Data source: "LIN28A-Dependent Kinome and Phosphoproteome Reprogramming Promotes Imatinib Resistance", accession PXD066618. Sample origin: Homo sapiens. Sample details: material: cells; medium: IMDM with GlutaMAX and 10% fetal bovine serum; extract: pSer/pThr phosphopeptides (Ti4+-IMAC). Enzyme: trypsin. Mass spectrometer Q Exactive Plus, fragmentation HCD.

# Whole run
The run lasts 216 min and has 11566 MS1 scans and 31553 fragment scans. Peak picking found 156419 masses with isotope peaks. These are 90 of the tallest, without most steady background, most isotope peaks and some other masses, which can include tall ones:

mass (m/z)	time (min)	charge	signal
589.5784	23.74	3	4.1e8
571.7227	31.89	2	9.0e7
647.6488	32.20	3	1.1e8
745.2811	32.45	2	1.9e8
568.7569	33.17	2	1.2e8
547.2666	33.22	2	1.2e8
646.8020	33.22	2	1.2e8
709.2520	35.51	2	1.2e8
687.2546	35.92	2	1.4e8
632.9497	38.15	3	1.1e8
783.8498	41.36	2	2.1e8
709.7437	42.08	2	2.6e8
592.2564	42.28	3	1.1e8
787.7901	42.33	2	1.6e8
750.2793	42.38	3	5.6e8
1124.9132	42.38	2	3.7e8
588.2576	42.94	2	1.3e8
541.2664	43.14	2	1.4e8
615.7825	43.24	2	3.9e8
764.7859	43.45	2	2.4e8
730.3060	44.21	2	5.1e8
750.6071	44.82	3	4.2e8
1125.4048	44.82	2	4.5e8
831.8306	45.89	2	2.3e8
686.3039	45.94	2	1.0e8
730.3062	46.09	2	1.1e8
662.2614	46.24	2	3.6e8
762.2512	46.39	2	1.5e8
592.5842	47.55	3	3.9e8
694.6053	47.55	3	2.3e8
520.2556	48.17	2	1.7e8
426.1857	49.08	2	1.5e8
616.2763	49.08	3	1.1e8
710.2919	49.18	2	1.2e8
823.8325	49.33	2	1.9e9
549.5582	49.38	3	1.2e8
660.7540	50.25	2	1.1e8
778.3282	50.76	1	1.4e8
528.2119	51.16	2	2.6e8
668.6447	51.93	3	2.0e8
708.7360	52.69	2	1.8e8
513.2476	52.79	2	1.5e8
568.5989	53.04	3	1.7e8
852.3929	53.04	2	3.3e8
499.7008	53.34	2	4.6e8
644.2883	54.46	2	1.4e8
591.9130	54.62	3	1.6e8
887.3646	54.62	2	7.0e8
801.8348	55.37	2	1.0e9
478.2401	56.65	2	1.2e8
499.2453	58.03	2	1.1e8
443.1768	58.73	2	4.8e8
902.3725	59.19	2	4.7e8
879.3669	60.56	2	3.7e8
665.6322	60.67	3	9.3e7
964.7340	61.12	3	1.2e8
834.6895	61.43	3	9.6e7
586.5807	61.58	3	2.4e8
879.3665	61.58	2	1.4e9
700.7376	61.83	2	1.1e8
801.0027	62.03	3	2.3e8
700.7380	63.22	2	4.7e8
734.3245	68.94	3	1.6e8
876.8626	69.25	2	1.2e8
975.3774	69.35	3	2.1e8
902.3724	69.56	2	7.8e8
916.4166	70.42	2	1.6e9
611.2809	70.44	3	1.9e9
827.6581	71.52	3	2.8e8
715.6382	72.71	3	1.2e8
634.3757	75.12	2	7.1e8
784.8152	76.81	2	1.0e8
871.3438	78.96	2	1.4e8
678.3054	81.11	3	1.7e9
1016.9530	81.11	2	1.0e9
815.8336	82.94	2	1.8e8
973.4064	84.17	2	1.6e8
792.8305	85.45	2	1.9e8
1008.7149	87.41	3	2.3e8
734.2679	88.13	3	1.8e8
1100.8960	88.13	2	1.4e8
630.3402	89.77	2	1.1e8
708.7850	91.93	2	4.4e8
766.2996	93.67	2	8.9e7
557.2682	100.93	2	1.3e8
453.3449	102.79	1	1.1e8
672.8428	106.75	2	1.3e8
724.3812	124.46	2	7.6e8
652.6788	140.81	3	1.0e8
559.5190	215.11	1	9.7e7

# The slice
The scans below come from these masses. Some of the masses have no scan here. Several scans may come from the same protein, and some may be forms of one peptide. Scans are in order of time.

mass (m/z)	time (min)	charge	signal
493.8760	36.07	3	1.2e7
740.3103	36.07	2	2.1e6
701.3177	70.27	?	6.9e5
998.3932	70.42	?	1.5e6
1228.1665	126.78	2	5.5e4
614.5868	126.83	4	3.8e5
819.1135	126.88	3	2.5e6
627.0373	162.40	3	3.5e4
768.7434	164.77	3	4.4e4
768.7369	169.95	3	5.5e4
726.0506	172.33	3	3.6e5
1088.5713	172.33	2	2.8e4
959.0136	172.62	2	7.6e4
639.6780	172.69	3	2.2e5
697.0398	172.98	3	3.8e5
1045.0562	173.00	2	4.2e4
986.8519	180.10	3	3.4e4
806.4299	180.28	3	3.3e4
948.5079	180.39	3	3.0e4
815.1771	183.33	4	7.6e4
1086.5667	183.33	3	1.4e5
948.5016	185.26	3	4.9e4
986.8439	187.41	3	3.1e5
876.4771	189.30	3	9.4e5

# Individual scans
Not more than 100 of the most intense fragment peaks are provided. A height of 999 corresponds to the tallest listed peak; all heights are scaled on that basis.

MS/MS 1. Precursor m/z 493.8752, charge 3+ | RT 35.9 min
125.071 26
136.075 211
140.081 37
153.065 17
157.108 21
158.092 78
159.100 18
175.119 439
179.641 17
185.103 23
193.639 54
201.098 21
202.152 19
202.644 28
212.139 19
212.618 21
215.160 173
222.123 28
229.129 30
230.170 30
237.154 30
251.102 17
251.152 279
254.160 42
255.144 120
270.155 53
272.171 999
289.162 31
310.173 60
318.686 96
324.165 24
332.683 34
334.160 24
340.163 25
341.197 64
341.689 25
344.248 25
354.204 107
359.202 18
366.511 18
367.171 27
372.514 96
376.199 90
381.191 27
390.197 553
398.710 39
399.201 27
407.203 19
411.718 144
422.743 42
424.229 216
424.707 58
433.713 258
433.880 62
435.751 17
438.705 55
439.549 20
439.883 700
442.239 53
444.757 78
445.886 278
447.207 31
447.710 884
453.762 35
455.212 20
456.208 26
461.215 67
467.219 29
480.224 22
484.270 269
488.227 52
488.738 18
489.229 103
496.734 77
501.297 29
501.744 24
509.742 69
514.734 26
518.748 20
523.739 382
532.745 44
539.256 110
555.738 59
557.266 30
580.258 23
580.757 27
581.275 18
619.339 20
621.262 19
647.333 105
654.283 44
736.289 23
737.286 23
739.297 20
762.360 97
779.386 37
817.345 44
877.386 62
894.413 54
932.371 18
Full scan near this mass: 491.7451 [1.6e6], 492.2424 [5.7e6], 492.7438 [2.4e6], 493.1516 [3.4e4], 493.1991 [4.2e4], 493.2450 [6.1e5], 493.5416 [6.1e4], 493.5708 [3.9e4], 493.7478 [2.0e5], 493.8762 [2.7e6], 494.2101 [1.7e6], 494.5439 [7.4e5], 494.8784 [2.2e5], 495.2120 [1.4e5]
Call: (tmt)-RDYDDM(ox)S(ph)PR
Certainty: 0.99
Source protein: Heterogeneous nuclear ribonucleoprotein K (HNRNPK, P61978)
Peak labels: 136.075: Imm-Y, 157.108: y(1)-18, 158.092: y(1)-17, 175.119: y(1), 193.639: b(1)(2+), 230.170: cleaved tag, 251.152: b(2)(2+), 254.160: y(2)-18, 255.144: y(2)-17, 272.171: y(2), 332.683: b(3)(2+), 381.191: b(4)-18(2+), 390.197: b(4)(2+), 438.705: b(5)-18(2+), 447.710: b(5)(2+), 461.215: p-98(3+), 484.270: b(2)-17, 488.227: y(4)-98, 501.297: b(2), 555.738: b(7)-98(2+), 647.333: b(3)-17, 762.360: b(4)-17, 779.386: b(4), 877.386: b(5)-17, 894.413: b(5)

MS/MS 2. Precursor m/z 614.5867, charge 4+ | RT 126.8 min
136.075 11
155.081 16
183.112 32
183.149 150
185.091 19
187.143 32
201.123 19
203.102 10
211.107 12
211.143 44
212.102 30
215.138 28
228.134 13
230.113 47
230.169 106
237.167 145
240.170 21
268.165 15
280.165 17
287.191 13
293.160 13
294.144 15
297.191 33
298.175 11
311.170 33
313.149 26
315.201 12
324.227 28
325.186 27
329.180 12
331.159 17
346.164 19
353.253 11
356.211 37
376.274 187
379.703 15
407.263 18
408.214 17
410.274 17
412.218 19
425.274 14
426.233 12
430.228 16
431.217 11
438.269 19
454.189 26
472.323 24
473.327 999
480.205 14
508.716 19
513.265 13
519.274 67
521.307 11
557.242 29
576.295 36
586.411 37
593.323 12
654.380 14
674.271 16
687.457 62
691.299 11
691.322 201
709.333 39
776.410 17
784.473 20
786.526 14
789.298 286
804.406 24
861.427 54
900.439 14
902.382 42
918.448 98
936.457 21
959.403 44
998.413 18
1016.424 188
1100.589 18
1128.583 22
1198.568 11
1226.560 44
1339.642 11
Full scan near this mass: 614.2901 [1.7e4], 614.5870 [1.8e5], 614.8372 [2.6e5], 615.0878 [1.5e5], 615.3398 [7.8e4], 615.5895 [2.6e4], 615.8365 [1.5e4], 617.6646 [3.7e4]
Call: (tmt)-GS(ph)YGDLGGPIITTQVTIPK(tmt)
Certainty: 0.99
Source protein: Heterogeneous nuclear ribonucleoprotein K (HNRNPK, P61978)
Peak labels: 136.075: Imm-Y, 155.081: int. GP, 183.112: int. VT-18, 183.149: int. PI-28, 185.091: int. TT-18, 187.143: int. IT-28, 201.123: int. VT, 203.102: int. TT, 211.143: int. PI, 212.102: int. GGP, 215.138: int. IT, 228.134: int. QV, 230.113: int. TQ, 230.169: cleaved tag, 237.167: y(2)(2+), 268.165: int. GPI, 287.191: b(1), 311.170: int. TQV-18, 313.149: int. TTQ-18, 324.227: int. PII, 325.186: int. LGGP, 329.180: int. TQV, 331.159: int. TTQ, 356.211: b(2)-98, 376.274: y(1), 425.274: int. PIIT, 430.228: int. TTQV, 454.189: b(2), 473.327: y(2), 519.274: b(3)-98, 576.295: b(4)-98, 586.411: y(3), 654.380: int. PIITTQ, 674.271: b(4), 687.457: y(4), 691.322: b(5)-98, 786.526: y(5), 789.298: b(5), 804.406: b(6)-98, 861.427: b(7)-98, 902.382: b(6), 918.448: b(8)-98, 959.403: b(7), 998.413: b(8)-18, 1016.424: b(8), 1128.583: b(10)-98, 1198.568: a(10), 1226.560: b(10), 1339.642: b(11)

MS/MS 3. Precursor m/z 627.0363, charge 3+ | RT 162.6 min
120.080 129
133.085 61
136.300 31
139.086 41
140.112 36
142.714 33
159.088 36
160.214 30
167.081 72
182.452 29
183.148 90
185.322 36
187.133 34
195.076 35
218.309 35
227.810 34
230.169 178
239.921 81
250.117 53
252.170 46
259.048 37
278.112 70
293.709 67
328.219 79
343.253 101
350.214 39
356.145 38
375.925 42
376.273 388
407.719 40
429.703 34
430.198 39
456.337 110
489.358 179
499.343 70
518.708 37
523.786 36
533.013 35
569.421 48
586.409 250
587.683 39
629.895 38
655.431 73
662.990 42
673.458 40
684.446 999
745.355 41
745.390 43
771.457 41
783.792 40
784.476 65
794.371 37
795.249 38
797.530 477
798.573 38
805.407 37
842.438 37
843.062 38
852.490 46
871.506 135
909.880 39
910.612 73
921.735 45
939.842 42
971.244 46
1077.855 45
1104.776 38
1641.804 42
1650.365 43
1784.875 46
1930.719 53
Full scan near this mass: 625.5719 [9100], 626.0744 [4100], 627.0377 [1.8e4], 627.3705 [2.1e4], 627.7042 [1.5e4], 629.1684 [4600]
Call: (tmt)-IILDLISES(ph)PIK(tmt)
Certainty: 0.99
Source protein: Heterogeneous nuclear ribonucleoprotein K (HNRNPK, P61978)
Peak labels: 230.169: cleaved tag, 293.709: y(3)(2+), 328.219: y(4)-98(2+), 343.253: b(1), 376.273: y(1), 456.337: b(2), 489.358: y(2), 569.421: b(3), 586.409: y(3), 655.431: y(4)-98, 684.446: b(4), 784.476: y(5)-98, 797.530: b(5), 871.506: y(6)-98, 910.612: b(6)

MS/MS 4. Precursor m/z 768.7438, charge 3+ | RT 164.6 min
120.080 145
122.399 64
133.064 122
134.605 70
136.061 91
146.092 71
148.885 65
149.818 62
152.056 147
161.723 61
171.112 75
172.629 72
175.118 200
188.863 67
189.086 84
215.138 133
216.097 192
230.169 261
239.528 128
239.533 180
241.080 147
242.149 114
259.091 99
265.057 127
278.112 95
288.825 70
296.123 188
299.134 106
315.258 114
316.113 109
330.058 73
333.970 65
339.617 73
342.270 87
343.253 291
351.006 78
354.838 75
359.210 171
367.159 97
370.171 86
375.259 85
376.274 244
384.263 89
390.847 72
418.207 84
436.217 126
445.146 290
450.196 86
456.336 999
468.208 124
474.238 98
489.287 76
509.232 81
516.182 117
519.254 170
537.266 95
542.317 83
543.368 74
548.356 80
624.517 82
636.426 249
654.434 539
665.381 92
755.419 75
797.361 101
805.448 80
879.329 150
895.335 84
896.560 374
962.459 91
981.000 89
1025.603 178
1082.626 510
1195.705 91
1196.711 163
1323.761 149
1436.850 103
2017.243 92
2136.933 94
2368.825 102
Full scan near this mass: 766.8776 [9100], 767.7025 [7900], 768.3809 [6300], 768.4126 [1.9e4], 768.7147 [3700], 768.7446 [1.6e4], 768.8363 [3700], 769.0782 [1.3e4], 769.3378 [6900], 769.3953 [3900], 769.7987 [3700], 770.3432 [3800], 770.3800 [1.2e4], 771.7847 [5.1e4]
Call: (tmt)-IIPTLEEGLQLPSPTATS(ph)Q
Certainty: 0.45
Other contenders: (tmt)-IIPTLEEGLQLPS(ph)PTATSQ, probability 0.35
Source protein: Heterogeneous nuclear ribonucleoprotein K (HNRNPK, P61978)
Peak labels (first sequence): 216.097: y(2)-98, 230.169: cleaved tag, 315.258: a(1), 316.113: int. EEG, 343.253: b(1), 456.336: b(2), 636.426: b(4)-18, 654.434: b(4), 896.560: b(6), 1025.603: b(7), 1082.626: b(8), 1195.705: b(9), 1323.761: b(10), 1436.850: b(11)

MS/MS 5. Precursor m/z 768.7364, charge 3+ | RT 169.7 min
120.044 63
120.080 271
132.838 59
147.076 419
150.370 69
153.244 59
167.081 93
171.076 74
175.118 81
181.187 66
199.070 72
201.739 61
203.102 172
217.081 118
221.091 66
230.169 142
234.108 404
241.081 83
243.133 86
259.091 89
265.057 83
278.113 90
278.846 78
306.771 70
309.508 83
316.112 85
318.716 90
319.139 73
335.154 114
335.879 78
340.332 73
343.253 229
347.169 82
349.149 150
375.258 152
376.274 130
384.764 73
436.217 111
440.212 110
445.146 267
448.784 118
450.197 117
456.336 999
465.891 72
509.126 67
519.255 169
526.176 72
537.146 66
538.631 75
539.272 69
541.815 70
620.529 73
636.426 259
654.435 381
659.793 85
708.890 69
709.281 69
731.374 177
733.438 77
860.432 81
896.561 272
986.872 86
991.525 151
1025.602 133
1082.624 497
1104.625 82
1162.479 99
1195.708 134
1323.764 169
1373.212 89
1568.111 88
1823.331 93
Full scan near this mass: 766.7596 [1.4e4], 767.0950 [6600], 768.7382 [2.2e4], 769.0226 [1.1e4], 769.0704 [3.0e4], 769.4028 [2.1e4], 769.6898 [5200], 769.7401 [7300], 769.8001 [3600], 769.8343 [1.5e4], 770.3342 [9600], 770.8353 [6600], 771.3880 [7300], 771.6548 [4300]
Call: (tmt)-IIPTLEEGLQLPS(ph)PTATSQ
Certainty: 0.95
Source protein: Heterogeneous nuclear ribonucleoprotein K (HNRNPK, P61978)
Peak labels: 147.076: y(1), 217.081: y(2)-17, 230.169: cleaved tag, 234.108: y(2), 241.081: int. EE-18, 243.133: int. LE, 259.091: int. EE, 265.057: int. PS(ph), 316.112: int. EEG, 335.154: y(3), 343.253: b(1), 456.336: b(2), 636.426: b(4)-18, 654.435: b(4), 896.561: b(6), 1025.602: b(7), 1082.624: b(8), 1195.708: b(9), 1323.764: b(10)

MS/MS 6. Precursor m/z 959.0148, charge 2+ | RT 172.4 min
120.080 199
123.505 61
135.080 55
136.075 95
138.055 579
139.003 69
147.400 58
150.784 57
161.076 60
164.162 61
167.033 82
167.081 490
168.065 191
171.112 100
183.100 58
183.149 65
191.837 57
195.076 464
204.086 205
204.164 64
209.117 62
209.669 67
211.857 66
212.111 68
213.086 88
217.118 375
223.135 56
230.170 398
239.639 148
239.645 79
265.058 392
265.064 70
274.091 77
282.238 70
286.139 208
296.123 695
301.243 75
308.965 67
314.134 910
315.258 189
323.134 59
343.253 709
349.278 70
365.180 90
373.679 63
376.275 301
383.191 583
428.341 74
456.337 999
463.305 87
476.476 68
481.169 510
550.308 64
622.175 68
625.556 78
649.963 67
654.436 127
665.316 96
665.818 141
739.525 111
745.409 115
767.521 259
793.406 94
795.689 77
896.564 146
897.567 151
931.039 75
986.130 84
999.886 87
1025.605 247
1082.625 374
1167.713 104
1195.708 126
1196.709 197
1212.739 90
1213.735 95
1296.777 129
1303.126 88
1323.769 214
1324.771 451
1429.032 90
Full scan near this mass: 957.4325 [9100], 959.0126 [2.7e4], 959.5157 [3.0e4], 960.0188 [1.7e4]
Against scan 5, this peptide measures about 387.17 Da lighter. Shared peaks include scan 5's b(1), b(2), b(4), b(6), b(7), b(8), b(9) and b(10).
Call: (tmt)-IIPTLEEGLQLPS(ph)PT
Certainty: 0.99
Source protein: Heterogeneous nuclear ribonucleoprotein K (HNRNPK, P61978)
Peak labels: 217.118: y(2), 230.170: cleaved tag, 286.139: y(3)-98, 315.258: a(1), 343.253: b(1), 383.191: y(4)-98, 428.341: a(2), 456.337: b(2), 481.169: y(4), 654.436: b(4), 739.525: a(5), 767.521: b(5), 896.564: b(6), 897.567: b(6) 13C, 1025.605: b(7), 1082.625: b(8), 1167.713: a(9), 1195.708: b(9), 1323.769: b(10)

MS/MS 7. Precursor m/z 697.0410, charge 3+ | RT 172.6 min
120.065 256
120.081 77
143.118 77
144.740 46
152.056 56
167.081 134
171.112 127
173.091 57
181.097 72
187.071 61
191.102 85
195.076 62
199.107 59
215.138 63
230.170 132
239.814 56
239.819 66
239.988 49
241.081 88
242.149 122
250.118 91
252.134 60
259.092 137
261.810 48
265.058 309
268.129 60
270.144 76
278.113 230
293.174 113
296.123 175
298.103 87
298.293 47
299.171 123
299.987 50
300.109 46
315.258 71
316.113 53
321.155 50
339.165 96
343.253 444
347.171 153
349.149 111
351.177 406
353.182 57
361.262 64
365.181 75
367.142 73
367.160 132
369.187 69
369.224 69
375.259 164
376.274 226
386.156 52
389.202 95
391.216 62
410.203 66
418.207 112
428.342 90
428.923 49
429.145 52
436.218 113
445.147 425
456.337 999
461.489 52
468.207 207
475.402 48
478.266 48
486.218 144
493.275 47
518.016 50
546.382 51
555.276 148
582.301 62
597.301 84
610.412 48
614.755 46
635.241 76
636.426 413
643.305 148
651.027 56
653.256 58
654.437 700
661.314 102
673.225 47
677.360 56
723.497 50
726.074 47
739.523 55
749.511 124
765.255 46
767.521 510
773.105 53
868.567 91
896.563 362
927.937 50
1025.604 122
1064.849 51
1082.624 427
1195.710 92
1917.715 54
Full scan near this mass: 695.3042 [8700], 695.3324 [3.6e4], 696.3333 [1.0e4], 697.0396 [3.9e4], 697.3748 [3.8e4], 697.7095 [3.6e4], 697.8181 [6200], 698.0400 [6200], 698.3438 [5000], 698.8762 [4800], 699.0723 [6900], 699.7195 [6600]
Relative to scan 6, the neutral mass is about 172.09 Da heavier. Recurring here: that scan's b(1), b(2), b(4), b(5), b(6), b(7), b(8) and b(9). Moved by the same mass: scan 6's y(2) to 389.202 (y(4) here), y(4) to 653.256 (y(6) here).
Call: (tmt)-IIPTLEEGLQLPS(ph)PTAT
Certainty: 0.95
Source protein: Heterogeneous nuclear ribonucleoprotein K (HNRNPK, P61978)
Peak labels: 120.065: y(1), 143.118: int. GL-28, 171.112: int. GL, 173.091: y(2)-18, 181.097: int. PT-18, 187.071: int. EG, 191.102: y(2), 199.107: int. PT, 215.138: int. TL, 230.170: cleaved tag, 241.081: int. EE-18, 242.149: int. LQ, 252.134: int. PTA-18, 259.092: int. EE, 265.058: int. PS(ph), 270.144: int. PTA, 298.103: int. EEG-18, 299.171: int. GLQ, 315.258: a(1), 316.113: int. EEG, 343.253: b(1), 389.202: y(4), 428.342: a(2), 456.337: b(2), 555.276: y(6)-98, 635.241: y(6)-18, 636.426: b(4)-18, 653.256: y(6), 654.437: b(4), 739.523: a(5), 749.511: b(5)-18, 767.521: b(5), 868.567: a(6), 896.563: b(6), 1025.604: b(7), 1082.624: b(8), 1195.710: b(9)

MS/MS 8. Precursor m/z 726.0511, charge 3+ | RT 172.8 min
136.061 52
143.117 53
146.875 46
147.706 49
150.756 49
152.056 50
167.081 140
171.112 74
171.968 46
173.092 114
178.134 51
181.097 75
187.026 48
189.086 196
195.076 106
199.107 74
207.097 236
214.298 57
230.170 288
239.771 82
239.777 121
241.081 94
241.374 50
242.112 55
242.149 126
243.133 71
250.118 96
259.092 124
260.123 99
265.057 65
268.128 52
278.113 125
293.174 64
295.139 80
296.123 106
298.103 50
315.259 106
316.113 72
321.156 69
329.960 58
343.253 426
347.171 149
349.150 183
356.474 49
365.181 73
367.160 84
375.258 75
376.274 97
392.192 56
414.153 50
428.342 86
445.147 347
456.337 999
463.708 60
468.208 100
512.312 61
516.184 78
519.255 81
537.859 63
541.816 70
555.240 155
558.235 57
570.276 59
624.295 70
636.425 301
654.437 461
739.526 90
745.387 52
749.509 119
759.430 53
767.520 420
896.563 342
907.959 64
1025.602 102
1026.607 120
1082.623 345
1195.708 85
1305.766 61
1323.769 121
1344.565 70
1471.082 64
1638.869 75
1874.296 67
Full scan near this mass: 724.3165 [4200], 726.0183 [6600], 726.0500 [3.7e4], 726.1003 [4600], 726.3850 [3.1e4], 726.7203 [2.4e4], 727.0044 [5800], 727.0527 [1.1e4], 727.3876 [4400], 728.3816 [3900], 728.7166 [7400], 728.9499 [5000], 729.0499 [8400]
Compared with scan 7, this peptide measures about 87.03 Da heavier. The peaks in common include scan 7's b(1), b(2), b(4), b(5), b(6), b(7), b(8) and b(9). Shifted by that mass: that scan's y(1) to 207.097 (y(2) here).
Call: (tmt)-IIPTLEEGLQLPS(ph)PTATS
Certainty: 0.95
Source protein: Heterogeneous nuclear ribonucleoprotein K (HNRNPK, P61978)
Peak labels: 143.117: int. GL-28, 171.112: int. GL, 173.092: int. TA, 181.097: int. PT-18, 189.086: y(2)-18, 199.107: int. PT, 207.097: y(2), 230.170: cleaved tag, 241.081: int. EE-18, 242.149: int. LQ, 243.133: int. LE, 259.092: int. EE, 260.123: y(3)-18, 265.057: int. PS(ph), 298.103: int. EEG-18, 315.259: a(1), 316.113: int. EEG, 343.253: b(1), 428.342: a(2), 456.337: b(2), 570.276: int. PTLEE, 636.425: b(4)-18, 654.437: b(4), 739.526: a(5), 749.509: b(5)-18, 767.520: b(5), 896.563: b(6), 1025.602: b(7), 1026.607: b(7) 13C, 1082.623: b(8), 1195.708: b(9), 1305.766: b(10)-18, 1323.769: b(10)

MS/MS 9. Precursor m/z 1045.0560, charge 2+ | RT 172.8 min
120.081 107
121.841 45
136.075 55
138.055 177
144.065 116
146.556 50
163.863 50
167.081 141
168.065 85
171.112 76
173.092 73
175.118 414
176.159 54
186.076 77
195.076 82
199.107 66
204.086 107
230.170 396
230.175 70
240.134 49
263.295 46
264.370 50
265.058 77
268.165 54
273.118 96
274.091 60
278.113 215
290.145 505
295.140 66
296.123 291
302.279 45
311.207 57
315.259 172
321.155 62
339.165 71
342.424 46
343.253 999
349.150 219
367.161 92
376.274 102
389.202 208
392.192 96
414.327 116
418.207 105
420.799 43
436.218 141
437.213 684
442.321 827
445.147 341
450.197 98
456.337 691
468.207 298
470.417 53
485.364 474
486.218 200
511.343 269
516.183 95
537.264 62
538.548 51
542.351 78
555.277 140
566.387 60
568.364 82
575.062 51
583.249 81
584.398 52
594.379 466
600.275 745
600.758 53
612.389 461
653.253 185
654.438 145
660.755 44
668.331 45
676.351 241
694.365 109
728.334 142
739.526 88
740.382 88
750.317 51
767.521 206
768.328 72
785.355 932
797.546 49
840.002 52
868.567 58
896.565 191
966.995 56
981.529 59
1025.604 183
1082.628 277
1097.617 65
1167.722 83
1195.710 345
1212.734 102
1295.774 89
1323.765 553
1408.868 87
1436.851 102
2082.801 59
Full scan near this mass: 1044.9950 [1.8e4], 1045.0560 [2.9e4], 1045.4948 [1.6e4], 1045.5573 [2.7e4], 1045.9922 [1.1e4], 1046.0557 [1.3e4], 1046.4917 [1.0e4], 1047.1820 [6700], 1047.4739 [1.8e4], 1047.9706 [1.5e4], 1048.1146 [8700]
The same neutral mass as scan 7, at another charge and at about the same time. Recurring here: scan 7's b(4), b(5), b(6), b(7), b(8), b(9), y(4) and y(6).
Call: (tmt)-IIPTLEEGLQLPS(ph)PTAT
Certainty: 0.99
Source protein: Heterogeneous nuclear ribonucleoprotein K (HNRNPK, P61978)
Peak labels: 173.092: y(2)-18, 230.170: cleaved tag, 315.259: a(1), 343.253: b(1), 389.202: y(4), 456.337: b(2), 555.277: y(6)-98, 653.253: y(6), 654.438: b(4), 739.526: a(5), 767.521: b(5), 868.567: a(6), 896.565: b(6), 1025.604: b(7), 1082.628: b(8), 1167.722: a(9), 1195.710: b(9), 1295.774: a(10), 1323.765: b(10), 1436.851: b(11)

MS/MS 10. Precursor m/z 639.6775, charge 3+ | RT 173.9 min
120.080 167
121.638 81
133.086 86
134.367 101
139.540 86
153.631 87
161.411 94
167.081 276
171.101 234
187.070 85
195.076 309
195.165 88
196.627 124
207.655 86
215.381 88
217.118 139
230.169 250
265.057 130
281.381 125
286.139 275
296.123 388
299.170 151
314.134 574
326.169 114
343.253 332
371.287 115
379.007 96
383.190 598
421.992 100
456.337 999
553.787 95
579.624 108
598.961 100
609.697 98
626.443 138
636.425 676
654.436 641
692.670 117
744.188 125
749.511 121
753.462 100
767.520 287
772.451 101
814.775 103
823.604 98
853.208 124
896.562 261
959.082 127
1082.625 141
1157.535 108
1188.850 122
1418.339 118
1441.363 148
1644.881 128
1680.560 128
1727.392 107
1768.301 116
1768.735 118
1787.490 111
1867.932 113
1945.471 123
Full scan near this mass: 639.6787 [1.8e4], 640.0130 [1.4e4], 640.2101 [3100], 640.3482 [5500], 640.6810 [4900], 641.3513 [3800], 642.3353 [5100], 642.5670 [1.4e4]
Same neutral mass as scan 6, in a different charge state, but 2 min later. Recurring here: scan 6's b(1), b(2), b(4), b(5), b(6), b(8) and y(2).
Call: (tmt)-IIPTLEEGLQLPS(ph)PT
Certainty: 0.99
Source protein: Heterogeneous nuclear ribonucleoprotein K (HNRNPK, P61978)
Peak labels: 217.118: y(2), 230.169: cleaved tag, 286.139: y(3)-98, 299.170: int. GLQ, 343.253: b(1), 383.190: y(4)-98, 456.337: b(2), 626.443: a(4), 636.425: b(4)-18, 654.436: b(4), 749.511: b(5)-18, 767.520: b(5), 896.562: b(6), 1082.625: b(8)

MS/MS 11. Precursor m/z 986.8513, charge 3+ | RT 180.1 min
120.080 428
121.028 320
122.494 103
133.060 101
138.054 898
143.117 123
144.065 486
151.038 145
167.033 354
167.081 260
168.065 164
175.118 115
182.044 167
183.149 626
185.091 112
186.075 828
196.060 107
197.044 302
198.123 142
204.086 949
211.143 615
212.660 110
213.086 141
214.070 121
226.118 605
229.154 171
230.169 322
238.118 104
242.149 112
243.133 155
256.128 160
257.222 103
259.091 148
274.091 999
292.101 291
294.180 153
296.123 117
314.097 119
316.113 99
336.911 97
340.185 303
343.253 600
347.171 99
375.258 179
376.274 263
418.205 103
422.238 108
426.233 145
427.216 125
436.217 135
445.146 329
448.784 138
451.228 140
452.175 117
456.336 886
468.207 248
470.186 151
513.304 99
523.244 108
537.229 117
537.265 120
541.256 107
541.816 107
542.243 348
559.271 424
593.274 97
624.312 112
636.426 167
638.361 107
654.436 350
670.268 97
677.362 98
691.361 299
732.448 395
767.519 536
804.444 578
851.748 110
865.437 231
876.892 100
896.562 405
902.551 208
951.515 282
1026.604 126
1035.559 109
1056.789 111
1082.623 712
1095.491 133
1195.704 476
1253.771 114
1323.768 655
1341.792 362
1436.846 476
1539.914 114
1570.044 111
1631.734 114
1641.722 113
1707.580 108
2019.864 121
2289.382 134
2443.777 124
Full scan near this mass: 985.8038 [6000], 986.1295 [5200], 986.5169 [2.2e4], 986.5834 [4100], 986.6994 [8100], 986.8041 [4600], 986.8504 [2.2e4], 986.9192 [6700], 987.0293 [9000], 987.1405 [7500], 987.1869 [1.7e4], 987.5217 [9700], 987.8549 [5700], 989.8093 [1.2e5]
Compared with scan 5, the neutral mass is about 654.34 Da heavier. Recurring here: scan 5's b(1), b(2), b(4), b(6), b(8), b(9) and b(10).
Call: (tmt)-IIPTLEEGLQLPS(ph)PTATSQLPLESD
Certainty: 0.55
Other contenders: (tmt)-IIPTLEEGLQLPSPTATSQLPLES(ph)D, probability 0.10; (tmt)-IIPTLEEGLQLPSPTATS(ph)QLPLESD, probability 0.10; (tmt)-IIPTLEEGLQLPSPT(ph)ATSQLPLESD, probability 0.05
Source protein: Heterogeneous nuclear ribonucleoprotein K (HNRNPK, P61978), if the peptide is right
Peak labels (first sequence): 230.169: cleaved tag, 316.113: int. EEG, 340.185: int. PLE, 343.253: b(1), 426.233: int. SQLP, 427.216: int. PLES, 456.336: b(2), 542.243: y(5)-18, 636.426: b(4)-18, 654.436: b(4), 767.519: b(5), 896.562: b(6), 1082.623: b(8), 1195.704: b(9), 1323.768: b(10), 1436.846: b(11)

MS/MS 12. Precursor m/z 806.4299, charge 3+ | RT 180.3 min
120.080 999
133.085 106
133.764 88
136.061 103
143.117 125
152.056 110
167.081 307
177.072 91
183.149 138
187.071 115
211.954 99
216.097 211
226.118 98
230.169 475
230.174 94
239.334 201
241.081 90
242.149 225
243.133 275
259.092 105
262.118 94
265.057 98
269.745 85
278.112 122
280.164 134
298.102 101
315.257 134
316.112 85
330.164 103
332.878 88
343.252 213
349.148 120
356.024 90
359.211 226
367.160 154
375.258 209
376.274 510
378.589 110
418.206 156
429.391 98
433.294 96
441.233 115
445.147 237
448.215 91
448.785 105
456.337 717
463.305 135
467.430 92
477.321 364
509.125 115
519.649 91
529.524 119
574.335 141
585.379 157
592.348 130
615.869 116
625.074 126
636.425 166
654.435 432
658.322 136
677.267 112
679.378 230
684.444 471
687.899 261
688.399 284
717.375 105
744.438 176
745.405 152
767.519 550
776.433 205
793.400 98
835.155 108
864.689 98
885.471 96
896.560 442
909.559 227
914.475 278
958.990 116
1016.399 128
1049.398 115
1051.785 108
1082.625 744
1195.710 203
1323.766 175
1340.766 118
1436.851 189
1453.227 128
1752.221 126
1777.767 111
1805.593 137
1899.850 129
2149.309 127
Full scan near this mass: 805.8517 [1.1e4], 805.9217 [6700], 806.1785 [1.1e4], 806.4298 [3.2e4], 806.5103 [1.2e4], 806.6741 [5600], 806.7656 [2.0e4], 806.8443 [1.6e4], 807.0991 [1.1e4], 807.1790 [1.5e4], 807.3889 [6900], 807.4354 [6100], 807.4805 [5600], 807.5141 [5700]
Against scan 5, this peptide measures about 113.08 Da heavier. The peaks in common include that scan's b(1), b(2), b(4), b(6), b(8), b(9) and b(10).
Call: (tmt)-IIPTLEEGLQLPS(ph)PTATSQL
Certainty: 0.98
Source protein: Heterogeneous nuclear ribonucleoprotein K (HNRNPK, P61978)
Peak labels: 230.169: cleaved tag, 242.149: y(2)-18, 243.133: y(2)-17, 298.102: int. EEG-18, 315.257: a(1), 316.112: int. EEG, 330.164: y(3)-17, 343.252: b(1), 441.233: int. PTLE, 456.337: b(2), 636.425: b(4)-18, 654.435: b(4), 717.375: y(7), 767.519: b(5), 896.560: b(6), 1082.625: b(8), 1195.710: b(9), 1323.766: b(10), 1436.851: b(11)

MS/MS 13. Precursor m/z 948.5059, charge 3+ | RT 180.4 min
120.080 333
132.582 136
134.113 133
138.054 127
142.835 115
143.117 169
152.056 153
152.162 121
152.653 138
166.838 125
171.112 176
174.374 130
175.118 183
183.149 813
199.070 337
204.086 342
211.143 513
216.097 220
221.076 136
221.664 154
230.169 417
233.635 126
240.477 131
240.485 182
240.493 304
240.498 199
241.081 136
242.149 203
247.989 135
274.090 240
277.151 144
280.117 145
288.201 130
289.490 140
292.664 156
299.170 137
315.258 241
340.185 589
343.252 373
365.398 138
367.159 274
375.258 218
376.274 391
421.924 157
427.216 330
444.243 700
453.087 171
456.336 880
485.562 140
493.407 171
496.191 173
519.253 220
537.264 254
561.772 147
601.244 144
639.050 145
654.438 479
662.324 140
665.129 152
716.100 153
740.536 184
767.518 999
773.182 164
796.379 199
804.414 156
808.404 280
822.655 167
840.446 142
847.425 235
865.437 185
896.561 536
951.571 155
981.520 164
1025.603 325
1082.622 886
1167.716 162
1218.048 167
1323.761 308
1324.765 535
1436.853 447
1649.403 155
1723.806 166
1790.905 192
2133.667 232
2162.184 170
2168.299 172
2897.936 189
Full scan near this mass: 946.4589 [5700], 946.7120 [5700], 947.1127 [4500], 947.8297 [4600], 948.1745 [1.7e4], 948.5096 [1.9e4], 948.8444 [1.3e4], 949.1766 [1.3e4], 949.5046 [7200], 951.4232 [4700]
Compared with scan 12, the neutral mass is about 426.23 Da heavier. Shared peaks include that scan's b(1), b(2), b(4), b(5), b(6), b(8), b(10) and b(11).
Call: (tmt)-IIPTLEEGLQLPS(ph)PTATSQLPLES
Certainty: 0.55
Other contenders: (tmt)-IIPTLEEGLQLPSPTATS(ph)QLPLES, probability 0.15; (tmt)-IIPTLEEGLQLPSPT(ph)ATSQLPLES, probability 0.05; (tmt)-IIPTLEEGLQLPSPTAT(ph)SQLPLES, probability 0.05
Source protein: Heterogeneous nuclear ribonucleoprotein K (HNRNPK, P61978), if the peptide is right
Peak labels (first sequence): 230.169: cleaved tag, 299.170: int. GLQ, 315.258: a(1), 340.185: int. PLE, 343.252: b(1), 427.216: y(4)-18, 456.336: b(2), 654.438: b(4), 767.518: b(5), 896.561: b(6), 1025.603: b(7), 1082.622: b(8), 1323.761: b(10), 1436.853: b(11)

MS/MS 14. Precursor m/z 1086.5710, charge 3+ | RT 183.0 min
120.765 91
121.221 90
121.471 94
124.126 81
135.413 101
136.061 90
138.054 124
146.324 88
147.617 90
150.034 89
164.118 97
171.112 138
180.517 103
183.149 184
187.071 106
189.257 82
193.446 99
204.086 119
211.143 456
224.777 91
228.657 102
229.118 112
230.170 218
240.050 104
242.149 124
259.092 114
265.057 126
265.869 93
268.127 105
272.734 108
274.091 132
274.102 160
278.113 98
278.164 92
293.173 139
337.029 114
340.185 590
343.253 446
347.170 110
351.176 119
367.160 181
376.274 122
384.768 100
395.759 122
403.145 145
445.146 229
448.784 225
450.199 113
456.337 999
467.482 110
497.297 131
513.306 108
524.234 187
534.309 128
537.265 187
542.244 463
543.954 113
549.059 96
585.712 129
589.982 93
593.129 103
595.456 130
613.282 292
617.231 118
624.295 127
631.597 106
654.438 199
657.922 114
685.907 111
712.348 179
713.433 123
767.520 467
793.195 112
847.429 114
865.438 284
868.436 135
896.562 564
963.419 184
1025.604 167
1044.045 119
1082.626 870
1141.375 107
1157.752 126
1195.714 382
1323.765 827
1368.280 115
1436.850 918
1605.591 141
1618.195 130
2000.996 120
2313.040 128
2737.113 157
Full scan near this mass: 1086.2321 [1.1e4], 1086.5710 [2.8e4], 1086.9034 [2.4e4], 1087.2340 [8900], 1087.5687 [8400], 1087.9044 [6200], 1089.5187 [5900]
Call: (tmt)-IIPTLEEGLQLPS(ph)PTATSQLPLESDAVE
Certainty: 0.45
Other contenders: (tmt)-IIPTLEEGLQLPSPTATSQLPLES(ph)DAVE, probability 0.25; (tmt)-IIPTLEEGLQLPSPTATS(ph)QLPLESDAVE, probability 0.10
Source protein: Heterogeneous nuclear ribonucleoprotein K (HNRNPK, P61978), if the peptide is right
Peak labels (first sequence): 229.118: y(2)-18, 230.170: cleaved tag, 274.102: int. SDA, 340.185: int. PLE, 343.253: b(1), 403.145: int. ESDA, 456.337: b(2), 542.244: int. PLESD, 613.282: int. PLESDA, 654.438: b(4), 767.520: b(5), 896.562: b(6), 1025.604: b(7), 1082.626: b(8), 1195.714: b(9), 1323.765: b(10), 1436.850: b(11)

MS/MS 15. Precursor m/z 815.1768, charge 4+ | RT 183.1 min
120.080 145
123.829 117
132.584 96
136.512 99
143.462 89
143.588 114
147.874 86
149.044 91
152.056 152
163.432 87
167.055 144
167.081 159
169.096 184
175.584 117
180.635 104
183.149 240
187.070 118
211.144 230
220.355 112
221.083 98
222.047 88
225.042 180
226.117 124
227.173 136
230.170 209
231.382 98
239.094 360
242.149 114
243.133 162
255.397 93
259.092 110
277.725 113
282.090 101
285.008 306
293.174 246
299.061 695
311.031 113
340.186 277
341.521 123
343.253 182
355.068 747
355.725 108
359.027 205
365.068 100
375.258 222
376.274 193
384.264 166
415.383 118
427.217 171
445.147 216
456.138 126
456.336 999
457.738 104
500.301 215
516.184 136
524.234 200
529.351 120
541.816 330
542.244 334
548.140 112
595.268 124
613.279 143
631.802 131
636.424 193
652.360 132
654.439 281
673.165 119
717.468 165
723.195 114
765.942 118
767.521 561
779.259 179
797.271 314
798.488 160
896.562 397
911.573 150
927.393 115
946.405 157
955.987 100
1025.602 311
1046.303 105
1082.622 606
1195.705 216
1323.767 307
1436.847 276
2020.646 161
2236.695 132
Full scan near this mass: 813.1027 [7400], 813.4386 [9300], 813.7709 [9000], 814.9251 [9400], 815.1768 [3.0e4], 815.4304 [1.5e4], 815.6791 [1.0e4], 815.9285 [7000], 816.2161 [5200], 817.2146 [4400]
Call: (tmt)-IIPTLEEGLQLPS(ph)PTATSQLPLESDAVE
Certainty: 0.45
Other contenders: (tmt)-IIPTLEEGLQLPSPTATSQLPLES(ph)DAVE, probability 0.25; (tmt)-IIPTLEEGLQLPSPTATS(ph)QLPLESDAVE, probability 0.10
Source protein: Heterogeneous nuclear ribonucleoprotein K (HNRNPK, P61978), if the peptide is right
Peak labels (first sequence): 230.170: cleaved tag, 340.186: int. PLE, 343.253: b(1), 427.217: int. PLES, 456.336: b(2), 542.244: int. PLESD, 613.279: int. PLESDA, 636.424: b(4)-18, 654.439: b(4), 767.521: b(5), 896.562: b(6), 1025.602: b(7), 1082.622: b(8), 1195.705: b(9), 1323.767: b(10), 1436.847: b(11)

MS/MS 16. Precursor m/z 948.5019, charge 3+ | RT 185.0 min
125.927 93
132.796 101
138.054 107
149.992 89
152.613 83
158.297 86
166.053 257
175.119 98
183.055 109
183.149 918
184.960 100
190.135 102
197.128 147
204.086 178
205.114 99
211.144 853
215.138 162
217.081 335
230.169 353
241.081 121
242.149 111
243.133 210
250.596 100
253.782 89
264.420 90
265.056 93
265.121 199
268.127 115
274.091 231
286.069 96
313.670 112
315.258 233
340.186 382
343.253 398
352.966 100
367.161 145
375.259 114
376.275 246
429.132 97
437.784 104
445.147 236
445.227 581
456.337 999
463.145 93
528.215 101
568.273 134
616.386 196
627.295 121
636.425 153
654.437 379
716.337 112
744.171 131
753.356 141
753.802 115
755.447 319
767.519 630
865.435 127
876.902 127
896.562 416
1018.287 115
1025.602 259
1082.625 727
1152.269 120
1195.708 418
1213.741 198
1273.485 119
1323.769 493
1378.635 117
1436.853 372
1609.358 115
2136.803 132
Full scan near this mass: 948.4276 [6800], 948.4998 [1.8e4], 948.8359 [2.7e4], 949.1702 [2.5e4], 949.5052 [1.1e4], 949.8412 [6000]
Against scan 12, the neutral mass is about 426.22 Da heavier. The peaks in common include scan 12's b(2), b(4), b(5), b(6), b(8), b(9), b(10) and b(11).
Call: (tmt)-IIPTLEEGLQLPS(ph)PTATSQLPLES
Certainty: 0.65
Other contenders: (tmt)-IIPTLEEGLQLPSPTATS(ph)QLPLES, probability 0.10; (tmt)-IIPTLEEGLQLPSPT(ph)ATSQLPLES, probability 0.05; (tmt)-IIPTLEEGLQLPSPTAT(ph)SQLPLES, probability 0.05
Source protein: Heterogeneous nuclear ribonucleoprotein K (HNRNPK, P61978)
Peak labels (first sequence): 183.149: int. IP-28, 197.128: int. TL-18, 211.144: int. IP, 215.138: int. TL, 217.081: y(2)-18, 230.169: cleaved tag, 242.149: int. LQ, 243.133: int. LE, 265.056: int. PS(ph), 315.258: a(1), 340.186: int. PLE, 343.253: b(1), 445.227: y(4), 456.337: b(2), 627.295: int. PTLEEG, 636.425: b(4)-18, 654.437: b(4), 767.519: b(5), 896.562: b(6), 1025.602: b(7), 1082.625: b(8), 1195.708: b(9), 1323.769: b(10), 1436.853: b(11)

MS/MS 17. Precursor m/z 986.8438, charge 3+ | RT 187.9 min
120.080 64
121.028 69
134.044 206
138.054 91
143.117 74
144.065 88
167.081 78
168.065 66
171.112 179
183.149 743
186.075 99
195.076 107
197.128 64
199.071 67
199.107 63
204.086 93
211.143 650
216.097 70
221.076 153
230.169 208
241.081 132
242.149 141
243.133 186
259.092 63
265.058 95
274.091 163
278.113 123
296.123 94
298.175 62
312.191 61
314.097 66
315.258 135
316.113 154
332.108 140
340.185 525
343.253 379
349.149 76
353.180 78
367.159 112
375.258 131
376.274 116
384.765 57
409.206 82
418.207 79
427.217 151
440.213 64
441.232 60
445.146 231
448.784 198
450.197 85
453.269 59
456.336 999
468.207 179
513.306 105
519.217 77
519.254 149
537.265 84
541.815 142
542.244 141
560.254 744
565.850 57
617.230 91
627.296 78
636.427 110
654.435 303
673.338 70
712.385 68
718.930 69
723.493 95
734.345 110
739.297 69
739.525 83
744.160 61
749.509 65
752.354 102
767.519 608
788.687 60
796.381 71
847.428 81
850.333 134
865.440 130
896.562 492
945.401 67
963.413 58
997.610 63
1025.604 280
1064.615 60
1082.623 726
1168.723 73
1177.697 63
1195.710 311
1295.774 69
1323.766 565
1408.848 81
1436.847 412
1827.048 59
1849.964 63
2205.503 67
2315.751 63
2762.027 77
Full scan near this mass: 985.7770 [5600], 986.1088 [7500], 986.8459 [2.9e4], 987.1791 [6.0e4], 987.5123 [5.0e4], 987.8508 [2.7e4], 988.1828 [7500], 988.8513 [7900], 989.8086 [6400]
Relative to scan 12, this peptide measures about 541.24 Da heavier. Shared peaks include that scan's b(2), b(4), b(5), b(6), b(8), b(9), b(10) and b(11).
Call: (tmt)-IIPTLEEGLQLPS(ph)PTATSQLPLESD
Certainty: 0.75
Other contenders: (tmt)-IIPTLEEGLQLPSPTATS(ph)QLPLESD, probability 0.10; (tmt)-IIPTLEEGLQLPSPT(ph)ATSQLPLESD, probability 0.05; (tmt)-IIPTLEEGLQLPSPTAT(ph)SQLPLESD, probability 0.05
Source protein: Heterogeneous nuclear ribonucleoprotein K (HNRNPK, P61978)
Peak labels (first sequence): 134.044: y(1), 143.117: int. GL-28, 171.112: int. GL, 183.149: int. IP-28, 199.107: int. PT, 211.143: int. IP, 216.097: int. SQ, 221.076: y(2), 230.169: cleaved tag, 241.081: int. EE-18, 242.149: int. LQ, 243.133: int. LE, 259.092: int. EE, 265.058: int. PS(ph), 312.191: int. IPT, 315.258: a(1), 316.113: int. EEG, 332.108: y(3)-18, 340.185: int. PLE, 343.253: b(1), 427.217: int. PLES, 441.232: int. PTLE, 453.269: int. LPLE, 456.336: b(2), 542.244: y(5)-18, 560.254: y(5), 627.296: int. PTLEEG, 636.427: b(4)-18, 654.435: b(4), 673.338: y(6), 739.525: a(5), 749.509: b(5)-18, 767.519: b(5), 896.562: b(6), 997.610: a(7), 1025.604: b(7), 1064.615: b(8)-18, 1082.623: b(8), 1177.697: b(9)-18, 1195.710: b(9), 1295.774: a(10), 1323.766: b(10), 1408.848: a(11), 1436.847: b(11)

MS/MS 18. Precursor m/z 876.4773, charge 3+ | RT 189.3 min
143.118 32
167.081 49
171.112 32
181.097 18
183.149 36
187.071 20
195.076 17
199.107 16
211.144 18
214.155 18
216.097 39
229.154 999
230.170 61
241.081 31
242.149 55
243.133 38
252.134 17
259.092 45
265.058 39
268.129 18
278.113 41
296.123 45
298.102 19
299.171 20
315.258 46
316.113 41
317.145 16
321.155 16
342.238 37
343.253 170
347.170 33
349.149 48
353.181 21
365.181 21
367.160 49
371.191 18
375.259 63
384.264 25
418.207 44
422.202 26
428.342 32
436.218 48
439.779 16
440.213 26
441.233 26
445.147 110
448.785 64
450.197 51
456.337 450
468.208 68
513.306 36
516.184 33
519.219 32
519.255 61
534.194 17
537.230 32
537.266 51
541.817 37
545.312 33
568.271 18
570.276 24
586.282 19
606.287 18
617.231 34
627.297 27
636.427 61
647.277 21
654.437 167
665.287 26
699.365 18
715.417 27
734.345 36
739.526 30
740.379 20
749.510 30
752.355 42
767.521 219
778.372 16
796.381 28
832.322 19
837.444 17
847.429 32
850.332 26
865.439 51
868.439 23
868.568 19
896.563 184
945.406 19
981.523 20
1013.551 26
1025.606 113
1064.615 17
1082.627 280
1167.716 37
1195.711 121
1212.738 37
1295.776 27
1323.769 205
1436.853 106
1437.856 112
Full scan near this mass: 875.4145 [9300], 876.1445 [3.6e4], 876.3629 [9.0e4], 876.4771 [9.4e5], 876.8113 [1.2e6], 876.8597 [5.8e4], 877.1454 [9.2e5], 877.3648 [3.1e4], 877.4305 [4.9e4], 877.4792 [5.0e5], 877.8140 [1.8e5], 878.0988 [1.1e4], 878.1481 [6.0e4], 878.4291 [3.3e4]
Compared with scan 12, the neutral mass is about 210.14 Da heavier. Shared peaks include scan 12's b(2), b(4), b(5), b(6), b(8), b(9), b(10) and b(11).
Call: (tmt)-IIPTLEEGLQLPS(ph)PTATSQLPL
Certainty: 0.65
Other contenders: (tmt)-IIPTLEEGLQLPSPTATS(ph)QLPL, probability 0.15; (tmt)-IIPTLEEGLQLPSPTAT(ph)SQLPL, probability 0.10; (tmt)-IIPTLEEGLQLPSPT(ph)ATSQLPL, probability 0.05
Source protein: Heterogeneous nuclear ribonucleoprotein K (HNRNPK, P61978)
Peak labels (first sequence): 143.118: int. GL-28, 171.112: int. GL, 181.097: int. PT-18, 187.071: int. EG, 199.107: int. PT, 211.144: y(2)-18, 214.155: int. LQ-28, 216.097: int. SQ, 229.154: y(2), 230.170: cleaved tag, 241.081: int. EE-18, 242.149: int. LQ, 243.133: int. LE, 259.092: int. EE, 265.058: int. PS(ph), 298.102: int. EEG-18, 299.171: int. GLQ, 315.258: a(1), 316.113: int. EEG, 317.145: int. TSQ, 342.238: y(3), 343.253: b(1), 371.191: int. PTAT, 428.342: a(2), 441.233: int. PTLE, 456.337: b(2), 534.194: int. PS(ph)PTA, 570.276: int. PTLEE, 586.282: int. PTATSQ, 627.297: int. PTLEEG, 636.427: b(4)-18, 654.437: b(4), 739.526: a(5), 749.510: b(5)-18, 767.521: b(5), 868.568: a(6), 896.563: b(6), 1025.606: b(7), 1064.615: b(8)-18, 1082.627: b(8), 1167.716: a(9), 1195.711: b(9), 1295.776: a(10), 1323.769: b(10), 1436.853: b(11), 1437.856: b(11) 13C

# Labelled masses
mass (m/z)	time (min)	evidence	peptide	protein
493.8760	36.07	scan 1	(tmt)-RDYDDM(ox)S(ph)PR	HNRNPK
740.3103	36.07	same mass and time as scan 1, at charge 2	(tmt)-RDYDDM(ox)S(ph)PR	HNRNPK
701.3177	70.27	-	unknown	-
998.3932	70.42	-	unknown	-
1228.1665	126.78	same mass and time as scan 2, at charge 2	(tmt)-GS(ph)YGDLGGPIITTQVTIPK(tmt)	HNRNPK
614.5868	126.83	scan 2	(tmt)-GS(ph)YGDLGGPIITTQVTIPK(tmt)	HNRNPK
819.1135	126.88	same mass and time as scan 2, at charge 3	(tmt)-GS(ph)YGDLGGPIITTQVTIPK(tmt)	HNRNPK
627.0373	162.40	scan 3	(tmt)-IILDLISES(ph)PIK(tmt)	HNRNPK
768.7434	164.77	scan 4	(tmt)-IIPTLEEGLQLPSPTATS(ph)Q (site uncertain)	HNRNPK
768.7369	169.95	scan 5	(tmt)-IIPTLEEGLQLPS(ph)PTATSQ	HNRNPK
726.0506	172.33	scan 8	(tmt)-IIPTLEEGLQLPS(ph)PTATS	HNRNPK
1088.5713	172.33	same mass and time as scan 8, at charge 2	(tmt)-IIPTLEEGLQLPS(ph)PTATS	HNRNPK
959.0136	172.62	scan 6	(tmt)-IIPTLEEGLQLPS(ph)PT	HNRNPK
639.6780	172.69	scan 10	(tmt)-IIPTLEEGLQLPS(ph)PT	HNRNPK
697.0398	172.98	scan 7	(tmt)-IIPTLEEGLQLPS(ph)PTAT	HNRNPK
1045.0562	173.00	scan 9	(tmt)-IIPTLEEGLQLPS(ph)PTAT	HNRNPK
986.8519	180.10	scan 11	(tmt)-IIPTLEEGLQLPS(ph)PTATSQLPLESD (uncertain)	HNRNPK, if the peptide is right
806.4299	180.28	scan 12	(tmt)-IIPTLEEGLQLPS(ph)PTATSQL	HNRNPK
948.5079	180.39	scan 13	(tmt)-IIPTLEEGLQLPS(ph)PTATSQLPLES (uncertain)	HNRNPK, if the peptide is right
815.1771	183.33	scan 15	(tmt)-IIPTLEEGLQLPS(ph)PTATSQLPLESDAVE (only a guess)	HNRNPK, if the peptide is right
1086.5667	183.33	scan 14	(tmt)-IIPTLEEGLQLPS(ph)PTATSQLPLESDAVE (only a guess)	HNRNPK, if the peptide is right
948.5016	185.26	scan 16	(tmt)-IIPTLEEGLQLPS(ph)PTATSQLPLES (site uncertain)	HNRNPK
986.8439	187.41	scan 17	(tmt)-IIPTLEEGLQLPS(ph)PTATSQLPLESD (site uncertain)	HNRNPK
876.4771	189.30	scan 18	(tmt)-IIPTLEEGLQLPS(ph)PTATSQLPL (site uncertain)	HNRNPK

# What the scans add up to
- Scans 1, 2, 3, 4, 5, 6, 7, 8, 9, 10, 12, 16, 17 and 18: 11 peptides of Heterogeneous nuclear ribonucleoprotein K (HNRNPK, P61978). These scans cover residues 104-128, 208-219, 278-286 and 378-396 of its 463 residues. Scans 11, 13, 14 and 15 may belong here too.